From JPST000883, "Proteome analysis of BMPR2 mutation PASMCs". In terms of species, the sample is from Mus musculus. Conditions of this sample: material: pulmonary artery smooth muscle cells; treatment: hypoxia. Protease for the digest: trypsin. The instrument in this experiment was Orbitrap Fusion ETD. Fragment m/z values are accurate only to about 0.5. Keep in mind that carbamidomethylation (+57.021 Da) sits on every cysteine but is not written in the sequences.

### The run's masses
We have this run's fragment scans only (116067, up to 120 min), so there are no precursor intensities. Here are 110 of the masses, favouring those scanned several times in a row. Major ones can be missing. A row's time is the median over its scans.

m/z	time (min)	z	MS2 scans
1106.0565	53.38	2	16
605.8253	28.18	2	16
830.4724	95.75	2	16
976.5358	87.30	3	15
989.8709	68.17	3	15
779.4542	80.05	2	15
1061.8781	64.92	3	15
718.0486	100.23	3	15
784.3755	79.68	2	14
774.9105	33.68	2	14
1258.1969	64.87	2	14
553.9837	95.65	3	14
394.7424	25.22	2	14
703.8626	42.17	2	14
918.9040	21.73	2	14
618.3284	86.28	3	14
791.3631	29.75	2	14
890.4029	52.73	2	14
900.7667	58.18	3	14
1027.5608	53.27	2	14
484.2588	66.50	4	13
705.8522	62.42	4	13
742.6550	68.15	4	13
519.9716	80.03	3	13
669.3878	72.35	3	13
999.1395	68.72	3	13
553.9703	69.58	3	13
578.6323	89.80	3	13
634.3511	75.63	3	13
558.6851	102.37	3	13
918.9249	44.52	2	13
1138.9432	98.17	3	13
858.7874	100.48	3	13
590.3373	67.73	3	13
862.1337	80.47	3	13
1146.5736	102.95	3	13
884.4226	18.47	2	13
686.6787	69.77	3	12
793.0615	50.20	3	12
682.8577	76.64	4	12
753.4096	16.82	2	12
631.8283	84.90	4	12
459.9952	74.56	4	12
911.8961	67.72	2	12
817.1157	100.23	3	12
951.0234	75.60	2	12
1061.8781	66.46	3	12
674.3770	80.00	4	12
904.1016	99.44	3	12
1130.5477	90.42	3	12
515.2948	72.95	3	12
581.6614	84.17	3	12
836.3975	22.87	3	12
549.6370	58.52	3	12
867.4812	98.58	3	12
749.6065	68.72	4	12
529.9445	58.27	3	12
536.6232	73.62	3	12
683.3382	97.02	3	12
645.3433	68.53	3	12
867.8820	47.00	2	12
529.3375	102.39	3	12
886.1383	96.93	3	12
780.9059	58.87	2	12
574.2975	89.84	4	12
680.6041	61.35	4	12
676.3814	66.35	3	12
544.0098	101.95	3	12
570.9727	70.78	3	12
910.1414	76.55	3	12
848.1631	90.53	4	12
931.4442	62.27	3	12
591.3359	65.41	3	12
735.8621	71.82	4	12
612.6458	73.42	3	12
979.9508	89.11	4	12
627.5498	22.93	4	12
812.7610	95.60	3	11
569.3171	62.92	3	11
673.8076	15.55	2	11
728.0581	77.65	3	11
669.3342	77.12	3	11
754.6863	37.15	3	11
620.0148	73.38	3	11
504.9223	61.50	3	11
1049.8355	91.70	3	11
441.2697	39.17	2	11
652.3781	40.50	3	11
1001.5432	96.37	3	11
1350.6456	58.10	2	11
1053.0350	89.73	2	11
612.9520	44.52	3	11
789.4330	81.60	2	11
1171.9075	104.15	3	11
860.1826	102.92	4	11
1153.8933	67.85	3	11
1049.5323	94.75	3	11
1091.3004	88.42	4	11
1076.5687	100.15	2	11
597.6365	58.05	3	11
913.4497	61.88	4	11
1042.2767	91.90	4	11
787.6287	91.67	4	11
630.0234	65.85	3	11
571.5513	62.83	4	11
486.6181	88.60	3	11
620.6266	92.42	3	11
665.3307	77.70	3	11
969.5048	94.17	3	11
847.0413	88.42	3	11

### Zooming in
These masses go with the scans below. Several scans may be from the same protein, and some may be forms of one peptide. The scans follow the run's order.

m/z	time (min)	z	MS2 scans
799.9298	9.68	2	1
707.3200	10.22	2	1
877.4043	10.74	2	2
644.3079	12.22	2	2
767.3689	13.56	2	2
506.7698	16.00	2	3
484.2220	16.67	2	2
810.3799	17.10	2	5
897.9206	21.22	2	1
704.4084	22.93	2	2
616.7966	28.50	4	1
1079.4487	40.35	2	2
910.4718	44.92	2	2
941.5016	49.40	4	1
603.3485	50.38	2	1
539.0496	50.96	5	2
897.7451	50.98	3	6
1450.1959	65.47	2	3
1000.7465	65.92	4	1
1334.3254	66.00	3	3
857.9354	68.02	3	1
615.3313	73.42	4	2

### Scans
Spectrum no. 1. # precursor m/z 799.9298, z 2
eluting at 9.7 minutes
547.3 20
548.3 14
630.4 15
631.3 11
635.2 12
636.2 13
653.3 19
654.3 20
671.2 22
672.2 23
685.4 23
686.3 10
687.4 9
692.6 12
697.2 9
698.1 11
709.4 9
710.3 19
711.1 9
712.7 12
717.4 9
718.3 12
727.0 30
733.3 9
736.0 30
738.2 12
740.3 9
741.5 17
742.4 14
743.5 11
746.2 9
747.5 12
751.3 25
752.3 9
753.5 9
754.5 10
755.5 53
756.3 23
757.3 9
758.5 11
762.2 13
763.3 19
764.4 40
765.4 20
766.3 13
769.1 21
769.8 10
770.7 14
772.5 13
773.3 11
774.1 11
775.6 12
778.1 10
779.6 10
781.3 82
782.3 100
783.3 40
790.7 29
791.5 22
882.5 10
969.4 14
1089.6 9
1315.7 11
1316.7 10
Candidate: SKGSTKQEQDLLHK
Assignment confidence: 90%
Protein: Myb-binding protein 1A (Mybbp1a, Q7TPV4)
Peak assignments: b13++ (727.0), b12 (1315.7), y7 (882.5), b12 isotope (1316.7), y6 (753.5), b7 (717.4), b10 (1089.6)

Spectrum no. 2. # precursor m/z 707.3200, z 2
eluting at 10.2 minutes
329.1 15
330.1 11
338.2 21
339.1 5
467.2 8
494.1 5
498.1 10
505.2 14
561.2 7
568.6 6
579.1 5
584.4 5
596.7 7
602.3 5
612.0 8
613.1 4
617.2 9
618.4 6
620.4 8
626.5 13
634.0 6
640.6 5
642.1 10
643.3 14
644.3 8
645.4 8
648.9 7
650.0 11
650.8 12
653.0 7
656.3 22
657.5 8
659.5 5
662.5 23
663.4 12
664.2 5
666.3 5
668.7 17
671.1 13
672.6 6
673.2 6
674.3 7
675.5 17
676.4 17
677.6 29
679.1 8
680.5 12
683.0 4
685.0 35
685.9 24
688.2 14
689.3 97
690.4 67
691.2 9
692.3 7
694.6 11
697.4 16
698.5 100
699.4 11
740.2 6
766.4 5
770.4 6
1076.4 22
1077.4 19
Candidate: SGTHNMYREYR
Assignment confidence: 95%
Protein: Large ribosomal subunit protein eL20 (Rpl18a, P62717)
Peak assignments: precursor-H2O++ (698.5), b9 (1076.4), y2 (338.2), b9 isotope (1077.4), b10++ (620.4), y3 (467.2)

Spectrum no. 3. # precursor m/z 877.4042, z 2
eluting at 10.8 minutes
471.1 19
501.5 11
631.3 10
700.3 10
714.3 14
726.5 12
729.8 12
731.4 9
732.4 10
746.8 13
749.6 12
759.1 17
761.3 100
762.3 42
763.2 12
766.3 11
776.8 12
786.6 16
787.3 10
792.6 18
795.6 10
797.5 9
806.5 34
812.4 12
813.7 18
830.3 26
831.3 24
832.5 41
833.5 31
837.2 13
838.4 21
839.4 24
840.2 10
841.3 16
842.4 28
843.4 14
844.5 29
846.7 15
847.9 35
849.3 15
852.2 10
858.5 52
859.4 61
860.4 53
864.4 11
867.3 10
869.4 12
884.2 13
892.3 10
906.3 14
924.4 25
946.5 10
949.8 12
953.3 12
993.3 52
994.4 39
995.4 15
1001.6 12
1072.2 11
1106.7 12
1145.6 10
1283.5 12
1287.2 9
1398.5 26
Candidate: AGKVDCQAYPQTCQK
Assignment confidence: 99%
Protein: DnaJ homolog subfamily C member 10 (Dnajc10, Q9DC23)
Peak assignments: y6 (761.3), b9 (993.3), y6 isotope (762.3), b9 isotope (994.4), b8 (830.3), y11 (1398.5), y7 (924.4), b5 (471.1), y7-H2O (906.3), b8-H2O (812.4), y10 (1283.5), b6 (631.3)

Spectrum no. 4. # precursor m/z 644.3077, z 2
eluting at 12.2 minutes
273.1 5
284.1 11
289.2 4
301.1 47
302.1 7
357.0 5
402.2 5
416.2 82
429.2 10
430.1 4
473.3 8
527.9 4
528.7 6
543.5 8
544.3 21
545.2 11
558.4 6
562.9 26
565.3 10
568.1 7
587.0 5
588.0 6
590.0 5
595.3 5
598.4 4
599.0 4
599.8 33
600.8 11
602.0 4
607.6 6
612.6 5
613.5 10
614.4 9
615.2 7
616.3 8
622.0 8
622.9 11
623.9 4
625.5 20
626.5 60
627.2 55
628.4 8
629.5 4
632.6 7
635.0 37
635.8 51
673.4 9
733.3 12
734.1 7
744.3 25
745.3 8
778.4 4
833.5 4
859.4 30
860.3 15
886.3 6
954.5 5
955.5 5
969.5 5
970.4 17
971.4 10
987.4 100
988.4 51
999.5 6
Candidate: YHQDAEAAINR
Assignment confidence: 99%
Protein: Ferritin heavy chain (Fth1, P09528)
Peak assignments: y9 (987.4), y9 isotope (988.4), b2 (301.1), precursor-H2O++ (635.0), y8 (859.4), y10++ (562.9), b6 or y7 (744.3), y5 or b4 (544.3), y9-NH3 (970.4), y8 isotope (860.3), b2-NH3 (284.1), b3 (429.2), y9-NH3 isotope (971.4), y6 (673.4), y4 (473.3), b5 (615.2), b8 (886.3), b9 (999.5), y3 (402.2), a2 (273.1), y9-H2O (969.5), y2 (289.2)

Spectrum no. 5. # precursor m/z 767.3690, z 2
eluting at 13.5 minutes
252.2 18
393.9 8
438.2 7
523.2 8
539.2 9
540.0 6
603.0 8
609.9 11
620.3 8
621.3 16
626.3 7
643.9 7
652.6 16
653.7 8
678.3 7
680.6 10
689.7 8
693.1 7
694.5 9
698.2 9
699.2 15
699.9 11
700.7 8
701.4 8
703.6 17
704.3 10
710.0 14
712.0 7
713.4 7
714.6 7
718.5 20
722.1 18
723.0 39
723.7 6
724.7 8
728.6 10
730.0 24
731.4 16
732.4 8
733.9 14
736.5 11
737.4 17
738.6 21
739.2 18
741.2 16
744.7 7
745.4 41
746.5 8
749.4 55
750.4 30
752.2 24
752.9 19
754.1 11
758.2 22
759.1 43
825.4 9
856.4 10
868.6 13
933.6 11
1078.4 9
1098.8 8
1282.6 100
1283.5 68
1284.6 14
Candidate: HNPSNQSYTLSGTK
Assignment confidence: 60%
Protein: Glutaryl-CoA dehydrogenase, mitochondrial (Gcdh, Q60759), if the peptide is right
Peak assignments: y12 (1282.6), y12 isotope (1283.5), precursor-H2O++ (758.2), b2 (252.2), y8 (856.4), b13++ (694.5), b12++ (643.9), b6 (678.3)

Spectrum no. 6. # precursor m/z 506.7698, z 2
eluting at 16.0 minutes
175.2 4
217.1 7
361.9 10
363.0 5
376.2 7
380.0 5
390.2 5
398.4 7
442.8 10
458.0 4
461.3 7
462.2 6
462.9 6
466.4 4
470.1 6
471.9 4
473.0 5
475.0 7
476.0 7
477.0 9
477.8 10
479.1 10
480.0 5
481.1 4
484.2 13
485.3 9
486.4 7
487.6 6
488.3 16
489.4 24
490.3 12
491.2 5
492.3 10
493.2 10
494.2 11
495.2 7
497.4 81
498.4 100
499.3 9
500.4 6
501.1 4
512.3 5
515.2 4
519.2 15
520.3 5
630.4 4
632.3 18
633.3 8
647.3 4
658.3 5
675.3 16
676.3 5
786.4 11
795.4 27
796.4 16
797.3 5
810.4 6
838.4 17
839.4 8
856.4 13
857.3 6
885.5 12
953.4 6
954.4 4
Candidate: RGGLQYYR
Assignment confidence: 95%
Protein: Prostaglandin E synthase (Ptges, Q9JM51)
Peak assignments: precursor-H2O++ (497.4), b7 (838.4), b6 (675.3), y3-NH3 or a5 (484.2), y7 (856.4), b5-H2O (494.2), b7 isotope (839.4), a7 (810.4), y7 isotope (857.3), b6 isotope (676.3), b5 (512.3), b6-NH3 (658.3), y1 (175.2), a6 (647.3), y3 (501.1)

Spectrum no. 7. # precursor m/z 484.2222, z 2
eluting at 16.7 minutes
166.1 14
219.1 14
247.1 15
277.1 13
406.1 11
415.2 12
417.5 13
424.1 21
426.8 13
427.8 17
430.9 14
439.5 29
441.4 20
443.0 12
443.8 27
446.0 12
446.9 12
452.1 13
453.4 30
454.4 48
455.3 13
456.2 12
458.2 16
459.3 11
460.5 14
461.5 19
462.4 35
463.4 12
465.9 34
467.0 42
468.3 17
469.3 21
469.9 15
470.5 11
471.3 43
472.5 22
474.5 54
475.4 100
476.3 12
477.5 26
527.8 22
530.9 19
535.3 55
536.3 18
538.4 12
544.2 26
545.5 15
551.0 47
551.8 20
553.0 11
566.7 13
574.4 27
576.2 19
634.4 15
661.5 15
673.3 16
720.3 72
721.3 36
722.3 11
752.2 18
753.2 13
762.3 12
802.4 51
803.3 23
Candidate: no reliable match

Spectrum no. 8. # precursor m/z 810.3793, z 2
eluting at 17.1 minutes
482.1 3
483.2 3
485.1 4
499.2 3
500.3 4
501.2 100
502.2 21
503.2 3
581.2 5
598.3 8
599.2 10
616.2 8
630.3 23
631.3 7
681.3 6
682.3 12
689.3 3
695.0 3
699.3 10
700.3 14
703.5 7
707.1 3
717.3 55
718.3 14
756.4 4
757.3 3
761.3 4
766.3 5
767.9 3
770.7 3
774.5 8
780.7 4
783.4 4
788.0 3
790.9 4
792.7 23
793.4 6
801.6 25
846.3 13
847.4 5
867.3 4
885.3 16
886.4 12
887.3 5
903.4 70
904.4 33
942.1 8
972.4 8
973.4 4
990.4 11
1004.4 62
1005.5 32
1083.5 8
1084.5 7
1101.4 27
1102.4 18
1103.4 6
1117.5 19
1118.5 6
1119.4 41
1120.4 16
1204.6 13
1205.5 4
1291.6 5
Candidate: VDNSSLTGESEPQTR
Assignment confidence: 99%
Protein: Sodium/potassium-transporting ATPase subunit alpha-1 (Atp1a1, Q8VDN2) (or a close relative)
Peak assignments: y4 (501.2), y8 (903.4), y9 (1004.4), y6 or b7 (717.3), b11 (1119.4), y8 isotope (904.4), y9 isotope (1005.5), b11-H2O (1101.4), precursor-H2O++ (801.6), y5 (630.3), y4 isotope (502.2), y10 (1117.5), b9-H2O or y8-H2O (885.3), b11 isotope (1120.4), b7-NH3 or y6-NH3 (700.3), y7 (846.3), y11 (1204.6), b10 (990.4), b6-NH3 (599.2), b7-H2O (699.3), b6 (616.2), b6-H2O (598.3), b10-H2O (972.4), y5 isotope (631.3), y10 isotope (1118.5), y7 isotope (847.4), y12 (1291.6), b5-H2O (485.1), b8-H2O (756.4), y11 isotope (1205.5), y4-H2O (483.2), a7 (689.3)

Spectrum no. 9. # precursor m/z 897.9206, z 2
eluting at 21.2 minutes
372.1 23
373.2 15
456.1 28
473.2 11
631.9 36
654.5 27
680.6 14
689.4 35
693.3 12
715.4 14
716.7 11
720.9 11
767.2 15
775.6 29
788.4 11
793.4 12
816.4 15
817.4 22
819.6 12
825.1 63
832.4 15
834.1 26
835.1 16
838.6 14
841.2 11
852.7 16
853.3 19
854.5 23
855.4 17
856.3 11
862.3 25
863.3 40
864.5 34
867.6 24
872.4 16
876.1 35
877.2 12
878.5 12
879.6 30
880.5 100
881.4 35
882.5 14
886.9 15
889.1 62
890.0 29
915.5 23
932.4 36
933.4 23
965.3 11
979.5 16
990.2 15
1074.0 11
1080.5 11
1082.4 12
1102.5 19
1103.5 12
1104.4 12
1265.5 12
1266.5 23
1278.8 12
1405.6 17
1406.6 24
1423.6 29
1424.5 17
Candidate: (ac)-MEDDRKDAVYGTPQK
Assignment confidence: 99%
Protein: Isoform 2 of Choline transporter-like protein 2 (Slc44a2, Q8BY89-2) (or a close relative)
Peak assignments: b14++ (825.1), precursor-H2O++ (889.1), y8 (863.3), y11++ (631.9), b7 (932.4), y12++ or b5 (689.4), b12 (1423.6), y4-NH3 (456.1), b12-NH3 (1406.6), y3 (372.1), b7 isotope (933.4), b6 (817.4), b9 (1102.5), b12 isotope (1424.5), b12-H2O (1405.6), b10 (1265.5), y6 (693.3), b9 isotope (1103.5), y4 (473.2)

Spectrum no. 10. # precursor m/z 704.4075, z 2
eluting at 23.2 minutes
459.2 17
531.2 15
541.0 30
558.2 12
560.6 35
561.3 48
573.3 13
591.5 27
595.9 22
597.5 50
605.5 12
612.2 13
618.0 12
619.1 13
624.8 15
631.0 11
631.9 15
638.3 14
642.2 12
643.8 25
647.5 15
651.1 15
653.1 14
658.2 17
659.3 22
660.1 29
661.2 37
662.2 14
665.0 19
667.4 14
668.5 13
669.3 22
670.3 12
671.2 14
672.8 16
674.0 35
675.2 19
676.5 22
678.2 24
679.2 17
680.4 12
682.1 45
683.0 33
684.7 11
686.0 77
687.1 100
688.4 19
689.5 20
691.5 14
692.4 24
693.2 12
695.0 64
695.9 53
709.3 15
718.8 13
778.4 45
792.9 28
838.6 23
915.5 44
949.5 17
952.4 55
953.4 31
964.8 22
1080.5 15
Candidate: TLLKNEHIQVGR
Assignment confidence: 99%
Protein: DnaJ homolog subfamily C member 10 (Dnajc10, Q9DC23)
Peak assignments: y8 (952.4), y10++ (597.5), y8 isotope (953.4), y9++ (541.0), y7 (838.6), b8 (949.5), y4 (459.2), y9 (1080.5), y6 (709.3)

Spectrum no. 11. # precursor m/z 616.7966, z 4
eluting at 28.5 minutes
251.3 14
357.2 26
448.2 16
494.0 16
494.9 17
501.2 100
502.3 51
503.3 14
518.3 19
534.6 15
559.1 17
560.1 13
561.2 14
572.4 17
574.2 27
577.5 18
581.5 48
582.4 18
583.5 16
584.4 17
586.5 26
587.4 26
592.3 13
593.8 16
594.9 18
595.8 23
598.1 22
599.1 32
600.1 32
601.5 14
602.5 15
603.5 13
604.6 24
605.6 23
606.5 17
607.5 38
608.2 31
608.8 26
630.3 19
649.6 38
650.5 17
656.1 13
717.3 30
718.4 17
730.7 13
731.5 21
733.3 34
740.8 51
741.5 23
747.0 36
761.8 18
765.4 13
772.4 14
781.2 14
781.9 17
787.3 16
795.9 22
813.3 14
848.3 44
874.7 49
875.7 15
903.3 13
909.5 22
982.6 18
Relative to scan 8, the neutral mass is about 844.41 Da heavier. Recurring here: scan 8's y4, y5 and y8.
Candidate: IISAN(deam)GCKVDNSSLTGESEPQTR
Assignment confidence: 60%
Close rivals: IISANGCKVDN(deam)SSLTGESEPQTR, 20%
Localization is not certain.
Protein: Sodium/potassium-transporting ATPase subunit alpha-1 (Atp1a1, Q8VDN2), if the peptide is right
Peak assignments (best match): y4 (501.2), y16++ or b17++ (874.7), y21+++ (747.0), y6 or b7 (717.3), b11++ (587.4), y5 (630.3), b19++ (982.6), y8 (903.3)

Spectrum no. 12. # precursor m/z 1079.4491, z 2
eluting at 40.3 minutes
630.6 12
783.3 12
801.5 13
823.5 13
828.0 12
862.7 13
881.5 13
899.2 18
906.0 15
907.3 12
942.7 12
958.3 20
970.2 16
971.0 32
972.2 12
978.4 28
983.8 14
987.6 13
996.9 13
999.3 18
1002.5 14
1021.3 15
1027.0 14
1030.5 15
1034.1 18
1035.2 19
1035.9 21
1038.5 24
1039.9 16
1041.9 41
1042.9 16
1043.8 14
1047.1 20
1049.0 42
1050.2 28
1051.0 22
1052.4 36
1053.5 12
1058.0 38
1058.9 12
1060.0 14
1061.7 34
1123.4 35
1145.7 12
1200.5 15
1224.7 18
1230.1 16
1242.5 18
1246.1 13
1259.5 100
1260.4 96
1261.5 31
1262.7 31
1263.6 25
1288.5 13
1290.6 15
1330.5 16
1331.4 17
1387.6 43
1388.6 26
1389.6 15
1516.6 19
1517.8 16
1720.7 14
Candidate: AFYMEEGAPYCERDYEK
Assignment confidence: 99%
Protein: PDZ and LIM domain protein 7 (Pdlim7, Q3TJD7)
Peak assignments: y9 (1259.5), y9 isotope (1260.4), y11 (1387.6), b9-H2O (978.4), y11 isotope (1388.6), y12 (1516.6), b8 (899.2), y7 (999.3), y9-NH3 (1242.5), y10 (1330.5), y13++ (823.5)

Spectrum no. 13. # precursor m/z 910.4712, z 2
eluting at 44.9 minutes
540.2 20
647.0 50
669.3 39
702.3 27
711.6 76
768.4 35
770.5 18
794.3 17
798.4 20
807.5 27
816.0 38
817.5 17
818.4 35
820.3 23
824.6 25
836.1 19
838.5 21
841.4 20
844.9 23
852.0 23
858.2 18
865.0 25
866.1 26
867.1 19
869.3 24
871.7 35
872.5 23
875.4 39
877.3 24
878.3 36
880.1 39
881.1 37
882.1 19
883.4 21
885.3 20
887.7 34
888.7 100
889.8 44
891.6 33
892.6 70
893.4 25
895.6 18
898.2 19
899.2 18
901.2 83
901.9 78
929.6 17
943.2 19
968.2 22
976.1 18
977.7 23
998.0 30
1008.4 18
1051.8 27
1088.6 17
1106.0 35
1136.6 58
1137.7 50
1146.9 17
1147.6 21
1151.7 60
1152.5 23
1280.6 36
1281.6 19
Candidate: ATPEERPKLEEFFAR
Assignment confidence: 99%
Protein: Glucose-6-phosphate 1-dehydrogenase X (G6pdx, Q00612)
Peak assignments: precursor-H2O++ (901.2), y11++ (711.6), b10 (1151.7), y9 (1136.6), y9 isotope (1137.7), y10++ (647.0), y5 (669.3), b11 (1280.6), y13++ (824.6), b10 isotope (1152.5), y4 (540.2), y6 (798.4), b11 isotope (1281.6)

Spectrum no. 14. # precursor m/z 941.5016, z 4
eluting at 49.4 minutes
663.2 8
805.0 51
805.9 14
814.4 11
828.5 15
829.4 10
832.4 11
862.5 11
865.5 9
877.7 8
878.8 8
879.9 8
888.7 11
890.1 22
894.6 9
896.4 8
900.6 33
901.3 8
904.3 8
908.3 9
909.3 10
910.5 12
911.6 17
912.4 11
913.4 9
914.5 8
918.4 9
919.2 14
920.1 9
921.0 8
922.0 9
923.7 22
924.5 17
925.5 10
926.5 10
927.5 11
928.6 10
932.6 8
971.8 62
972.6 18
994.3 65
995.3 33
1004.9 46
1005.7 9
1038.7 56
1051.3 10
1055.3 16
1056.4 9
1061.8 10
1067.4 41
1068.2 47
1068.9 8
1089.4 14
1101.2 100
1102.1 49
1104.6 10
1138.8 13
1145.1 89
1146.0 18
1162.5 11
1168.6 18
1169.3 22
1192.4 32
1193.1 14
Candidate: MTKIPPPVPKKPSVLYLPLTSPVAQMDACMAEPR
Assignment confidence: 60%
Protein: NHS-like protein 2 (Nhsl2, B1AXH1), if the peptide is right
Peak assignments: b20++ (1101.2), b21++ (1145.1), b18++ or y18++ (994.3)

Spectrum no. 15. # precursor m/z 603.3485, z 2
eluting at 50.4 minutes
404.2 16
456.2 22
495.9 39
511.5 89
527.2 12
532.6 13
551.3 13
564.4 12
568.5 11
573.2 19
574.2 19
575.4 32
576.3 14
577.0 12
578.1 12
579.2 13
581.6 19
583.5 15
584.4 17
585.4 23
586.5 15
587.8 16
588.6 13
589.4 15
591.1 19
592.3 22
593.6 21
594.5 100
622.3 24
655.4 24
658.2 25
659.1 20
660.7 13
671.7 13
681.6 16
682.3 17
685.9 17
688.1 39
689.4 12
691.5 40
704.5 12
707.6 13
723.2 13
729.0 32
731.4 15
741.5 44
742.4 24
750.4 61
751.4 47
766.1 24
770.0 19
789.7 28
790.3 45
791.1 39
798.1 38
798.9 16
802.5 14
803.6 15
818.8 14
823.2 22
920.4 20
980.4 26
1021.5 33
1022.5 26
Candidate: AITGIQAFTVGK
Assignment confidence: 99%
Protein: Glutaryl-CoA dehydrogenase, mitochondrial (Gcdh, Q60759)
Peak assignments: precursor-H2O++ (594.5), y10++ (511.5), y7 (750.4), y10 (1021.5), y10 isotope (1022.5), b7 (655.4), y6 (622.3), b5 (456.2), y9 (920.4), b6 (584.4), y4 (404.2), b8 (802.5), y5 (551.3)

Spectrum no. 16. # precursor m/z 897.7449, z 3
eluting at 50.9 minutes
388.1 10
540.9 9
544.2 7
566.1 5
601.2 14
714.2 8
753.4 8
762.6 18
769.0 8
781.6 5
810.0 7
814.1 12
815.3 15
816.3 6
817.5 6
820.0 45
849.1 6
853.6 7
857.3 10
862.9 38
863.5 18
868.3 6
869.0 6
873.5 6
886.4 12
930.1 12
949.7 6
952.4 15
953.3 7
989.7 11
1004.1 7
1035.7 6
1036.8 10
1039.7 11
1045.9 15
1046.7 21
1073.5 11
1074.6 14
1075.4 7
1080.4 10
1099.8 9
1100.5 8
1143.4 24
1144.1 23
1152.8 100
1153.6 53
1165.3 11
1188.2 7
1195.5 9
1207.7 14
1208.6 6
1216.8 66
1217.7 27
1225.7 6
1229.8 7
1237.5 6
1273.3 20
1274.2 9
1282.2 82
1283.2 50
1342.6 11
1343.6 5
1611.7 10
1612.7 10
Candidate: KMGAPEAGMAEYLFDKHTLGHGDES
Assignment confidence: 99%
Protein: Ferritin heavy chain (Fth1, P09528)
Peak assignments: y21++ (1152.8), y24++ (1282.2), y23++ (1216.8), b23+++ (820.0), b24+++ (862.9), b21++ (1143.4), y24-H2O++ (1273.3), y8 (815.3), y9 (952.4), b19++ (1045.9), y23-H2O++ (1207.7), y6 (601.2), b20++ (1074.6), b17-H2O++ (930.1), y12 (1342.6), b18++ (989.7), y19++ (1039.7), b11 (1073.5), b15 isotope (1612.7), y10 (1080.4), b15 (1611.7), b4 (388.1), y11 (1195.5), y10++ (540.9), y7 (714.2), y21+++ (769.0), y5 (544.2), y14++ (810.0), y9 isotope (953.3), y22++ (1188.2), y18++ (1004.1), y8 isotope (816.3), b9 (873.5), y12 isotope (1343.6), b22+++ (781.6)

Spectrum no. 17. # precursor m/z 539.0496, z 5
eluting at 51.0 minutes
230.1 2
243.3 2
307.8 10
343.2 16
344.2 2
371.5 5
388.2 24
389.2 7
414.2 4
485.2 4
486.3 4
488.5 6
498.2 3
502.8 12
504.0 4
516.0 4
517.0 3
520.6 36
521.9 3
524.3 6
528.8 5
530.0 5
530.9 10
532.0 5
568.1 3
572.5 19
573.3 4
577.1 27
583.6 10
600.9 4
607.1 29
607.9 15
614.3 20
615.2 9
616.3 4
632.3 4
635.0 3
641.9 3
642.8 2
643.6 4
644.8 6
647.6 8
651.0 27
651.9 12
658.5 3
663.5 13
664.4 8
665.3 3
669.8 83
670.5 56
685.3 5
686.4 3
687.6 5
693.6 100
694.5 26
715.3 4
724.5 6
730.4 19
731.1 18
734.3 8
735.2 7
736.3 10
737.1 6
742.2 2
Candidate: KMGAPEAGMAEYLFDKHTLGHGDES
Assignment confidence: 90%
Protein: Ferritin heavy chain (Fth1, P09528)
Peak assignments: y19+++ (693.6), y18+++ (669.8), y16+++ (607.1), y17+++ (651.0), b4 (388.2), b6 (614.3), b7++ (343.2), y15+++ (583.6), b6++ (307.8), b6 isotope (615.2), b7 (685.3), b5 (485.2), b8 (742.2)

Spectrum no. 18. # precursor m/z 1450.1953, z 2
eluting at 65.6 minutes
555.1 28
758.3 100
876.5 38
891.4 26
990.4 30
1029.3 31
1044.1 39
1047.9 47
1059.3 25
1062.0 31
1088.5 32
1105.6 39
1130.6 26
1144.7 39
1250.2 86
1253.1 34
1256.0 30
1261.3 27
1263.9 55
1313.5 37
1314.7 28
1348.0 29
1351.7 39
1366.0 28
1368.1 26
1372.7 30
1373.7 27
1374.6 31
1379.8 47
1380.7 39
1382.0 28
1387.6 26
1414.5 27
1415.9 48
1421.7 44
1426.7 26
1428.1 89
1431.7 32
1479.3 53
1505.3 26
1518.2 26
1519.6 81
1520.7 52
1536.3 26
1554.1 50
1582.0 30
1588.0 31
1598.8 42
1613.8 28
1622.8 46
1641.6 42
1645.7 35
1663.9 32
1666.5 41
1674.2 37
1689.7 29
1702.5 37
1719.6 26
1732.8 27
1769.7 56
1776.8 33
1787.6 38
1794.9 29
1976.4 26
Candidate: LATDKNDPHLCDFIETYYLSEQVK
Assignment confidence: 90%
Protein: Ferritin heavy chain (Fth1, P09528)
Peak assignments: b7 (758.3), y20++ (1250.2), y12 (1519.6), b15 (1769.7), y12 isotope (1520.7), b10 (1105.6), b10-NH3 (1088.5), y8 (1029.3), y11 (1372.7), y14 (1794.9), y11 isotope (1373.7), y9 (1130.6)

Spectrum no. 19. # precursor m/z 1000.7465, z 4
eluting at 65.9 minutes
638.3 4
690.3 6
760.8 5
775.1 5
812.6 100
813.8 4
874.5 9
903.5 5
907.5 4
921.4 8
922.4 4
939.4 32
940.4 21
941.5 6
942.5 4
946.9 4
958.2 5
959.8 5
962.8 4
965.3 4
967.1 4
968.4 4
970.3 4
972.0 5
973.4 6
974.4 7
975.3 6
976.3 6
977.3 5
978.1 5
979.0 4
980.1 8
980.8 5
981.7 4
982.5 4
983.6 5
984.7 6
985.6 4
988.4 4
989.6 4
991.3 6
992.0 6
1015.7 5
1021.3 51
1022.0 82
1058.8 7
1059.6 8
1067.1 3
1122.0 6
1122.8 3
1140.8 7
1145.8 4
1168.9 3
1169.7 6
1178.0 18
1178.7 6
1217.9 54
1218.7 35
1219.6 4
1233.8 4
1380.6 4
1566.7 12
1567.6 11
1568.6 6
Candidate: TEAPAPASTIPQESWPGPTTPSPTSRPPWAVDPAFAER
Assignment confidence: 90%
Protein: PDZ and LIM domain protein 7 (Pdlim7, Q3TJD7)
Peak assignments: y23+++ (812.6), y23++ (1217.9), y28+++ (1021.3), b10 (939.4), b10 isotope (940.4), y33+++ (1178.0), b15 (1566.7), b15 isotope (1567.6), y24+++ (874.5), b10-H2O (921.4), y6 (690.3), b10-H2O isotope (922.4), b14 (1380.6), b7 (638.3)

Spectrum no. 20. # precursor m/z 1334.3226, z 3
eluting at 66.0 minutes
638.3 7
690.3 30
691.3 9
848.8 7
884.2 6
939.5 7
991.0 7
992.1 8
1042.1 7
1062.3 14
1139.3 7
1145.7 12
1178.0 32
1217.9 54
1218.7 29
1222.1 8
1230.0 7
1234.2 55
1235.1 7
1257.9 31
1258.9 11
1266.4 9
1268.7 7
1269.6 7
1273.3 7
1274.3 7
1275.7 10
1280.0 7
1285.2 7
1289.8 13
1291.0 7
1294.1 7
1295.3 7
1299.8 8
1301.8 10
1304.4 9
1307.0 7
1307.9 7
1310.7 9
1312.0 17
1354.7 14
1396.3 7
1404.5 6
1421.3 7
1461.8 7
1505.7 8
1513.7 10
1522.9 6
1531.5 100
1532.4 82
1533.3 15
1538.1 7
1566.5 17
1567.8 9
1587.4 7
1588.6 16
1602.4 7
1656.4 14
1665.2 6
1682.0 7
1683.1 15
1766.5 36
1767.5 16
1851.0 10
Candidate: no reliable match

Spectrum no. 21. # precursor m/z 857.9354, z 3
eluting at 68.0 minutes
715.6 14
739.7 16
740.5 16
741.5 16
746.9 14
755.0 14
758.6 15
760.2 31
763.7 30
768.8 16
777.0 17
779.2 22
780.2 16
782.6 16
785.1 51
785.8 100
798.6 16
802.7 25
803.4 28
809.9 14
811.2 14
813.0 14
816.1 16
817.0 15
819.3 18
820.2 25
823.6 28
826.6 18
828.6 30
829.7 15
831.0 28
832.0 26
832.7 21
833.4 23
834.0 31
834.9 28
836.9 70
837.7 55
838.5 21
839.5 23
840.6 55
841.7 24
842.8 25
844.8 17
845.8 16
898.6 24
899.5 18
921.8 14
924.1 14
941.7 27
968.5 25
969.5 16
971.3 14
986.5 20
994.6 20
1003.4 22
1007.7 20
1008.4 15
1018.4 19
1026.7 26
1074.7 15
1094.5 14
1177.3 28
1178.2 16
Candidate: unknown

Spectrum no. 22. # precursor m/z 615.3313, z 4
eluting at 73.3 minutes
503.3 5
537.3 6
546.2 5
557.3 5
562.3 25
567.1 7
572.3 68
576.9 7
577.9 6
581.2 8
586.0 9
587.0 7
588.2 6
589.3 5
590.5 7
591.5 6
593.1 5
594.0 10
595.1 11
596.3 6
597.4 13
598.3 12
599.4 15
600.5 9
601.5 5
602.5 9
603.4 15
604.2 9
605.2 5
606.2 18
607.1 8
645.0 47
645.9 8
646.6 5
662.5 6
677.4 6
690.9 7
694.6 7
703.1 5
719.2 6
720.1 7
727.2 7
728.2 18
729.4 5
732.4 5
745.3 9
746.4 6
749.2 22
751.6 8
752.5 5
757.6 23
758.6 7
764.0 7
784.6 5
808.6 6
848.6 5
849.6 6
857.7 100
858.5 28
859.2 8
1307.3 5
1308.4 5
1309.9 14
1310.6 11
Candidate: GMSLNLEPDNVGVVVFGNDKLIK
Assignment confidence: 90%
Protein: ATP synthase F(1) complex subunit alpha, mitochondrial (Atp5f1a, Q03265)
Peak assignments: y16++ (857.7), y16+++ (572.3), y12++ (645.0), y21+++ (757.6), y5-NH3 or b6-NH3 (599.4), b7 (745.3), b11++ (586.0), y13++ (694.6), b5 (503.3)

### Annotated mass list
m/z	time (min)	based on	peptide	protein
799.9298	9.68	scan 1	SKGSTKQEQDLLHK	Mybbp1a
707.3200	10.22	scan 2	SGTHNMYREYR	Rpl18a
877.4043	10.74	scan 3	AGKVDCQAYPQTCQK	Dnajc10
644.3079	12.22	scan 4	YHQDAEAAINR	Fth1
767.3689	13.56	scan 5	HNPSNQSYTLSGTK (uncertain)	Gcdh, if the peptide is right
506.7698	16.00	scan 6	RGGLQYYR	Ptges
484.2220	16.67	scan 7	unassigned	-
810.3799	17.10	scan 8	VDNSSLTGESEPQTR	Atp1a1 (or a close relative)
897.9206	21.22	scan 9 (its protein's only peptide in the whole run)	(ac)-MEDDRKDAVYGTPQK	Slc44a2 (or a close relative) (rests on one peptide)
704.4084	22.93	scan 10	TLLKNEHIQVGR	Dnajc10
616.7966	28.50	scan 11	IISAN(deam)GCKVDNSSLTGESEPQTR (uncertain)	Atp1a1, if the peptide is right
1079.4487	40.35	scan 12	AFYMEEGAPYCERDYEK	Pdlim7
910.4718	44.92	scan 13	ATPEERPKLEEFFAR	G6pdx
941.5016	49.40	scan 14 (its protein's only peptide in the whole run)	MTKIPPPVPKKPSVLYLPLTSPVAQMDACMAEPR (uncertain)	Nhsl2, if the peptide is right (rests on one peptide)
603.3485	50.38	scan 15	AITGIQAFTVGK	Gcdh
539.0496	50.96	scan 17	KMGAPEAGMAEYLFDKHTLGHGDES	Fth1
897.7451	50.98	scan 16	KMGAPEAGMAEYLFDKHTLGHGDES	Fth1
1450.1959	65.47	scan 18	LATDKNDPHLCDFIETYYLSEQVK	Fth1
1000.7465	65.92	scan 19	TEAPAPASTIPQESWPGPTTPSPTSRPPWAVDPAFAER	Pdlim7
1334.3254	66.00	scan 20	unassigned	-
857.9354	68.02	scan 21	unassigned	-
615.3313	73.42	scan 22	GMSLNLEPDNVGVVVFGNDKLIK	Atp5f1a

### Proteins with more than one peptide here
- Scans 3 and 10: 2 peptides of DnaJ homolog subfamily C member 10 (Dnajc10, Q9DC23). These scans cover residues 389-400 and 723-737 of its 793 residues.
- Scans 4, 16, 17 and 18: 3 peptides of Ferritin heavy chain (Fth1, P09528). These scans cover residues 13-23, 121-144 and 158-182 of its 182 residues.
- Scans 12 and 19: 2 peptides of PDZ and LIM domain protein 7 (Pdlim7, Q3TJD7). These scans cover residues 196-233 and 378-394 of its 457 residues.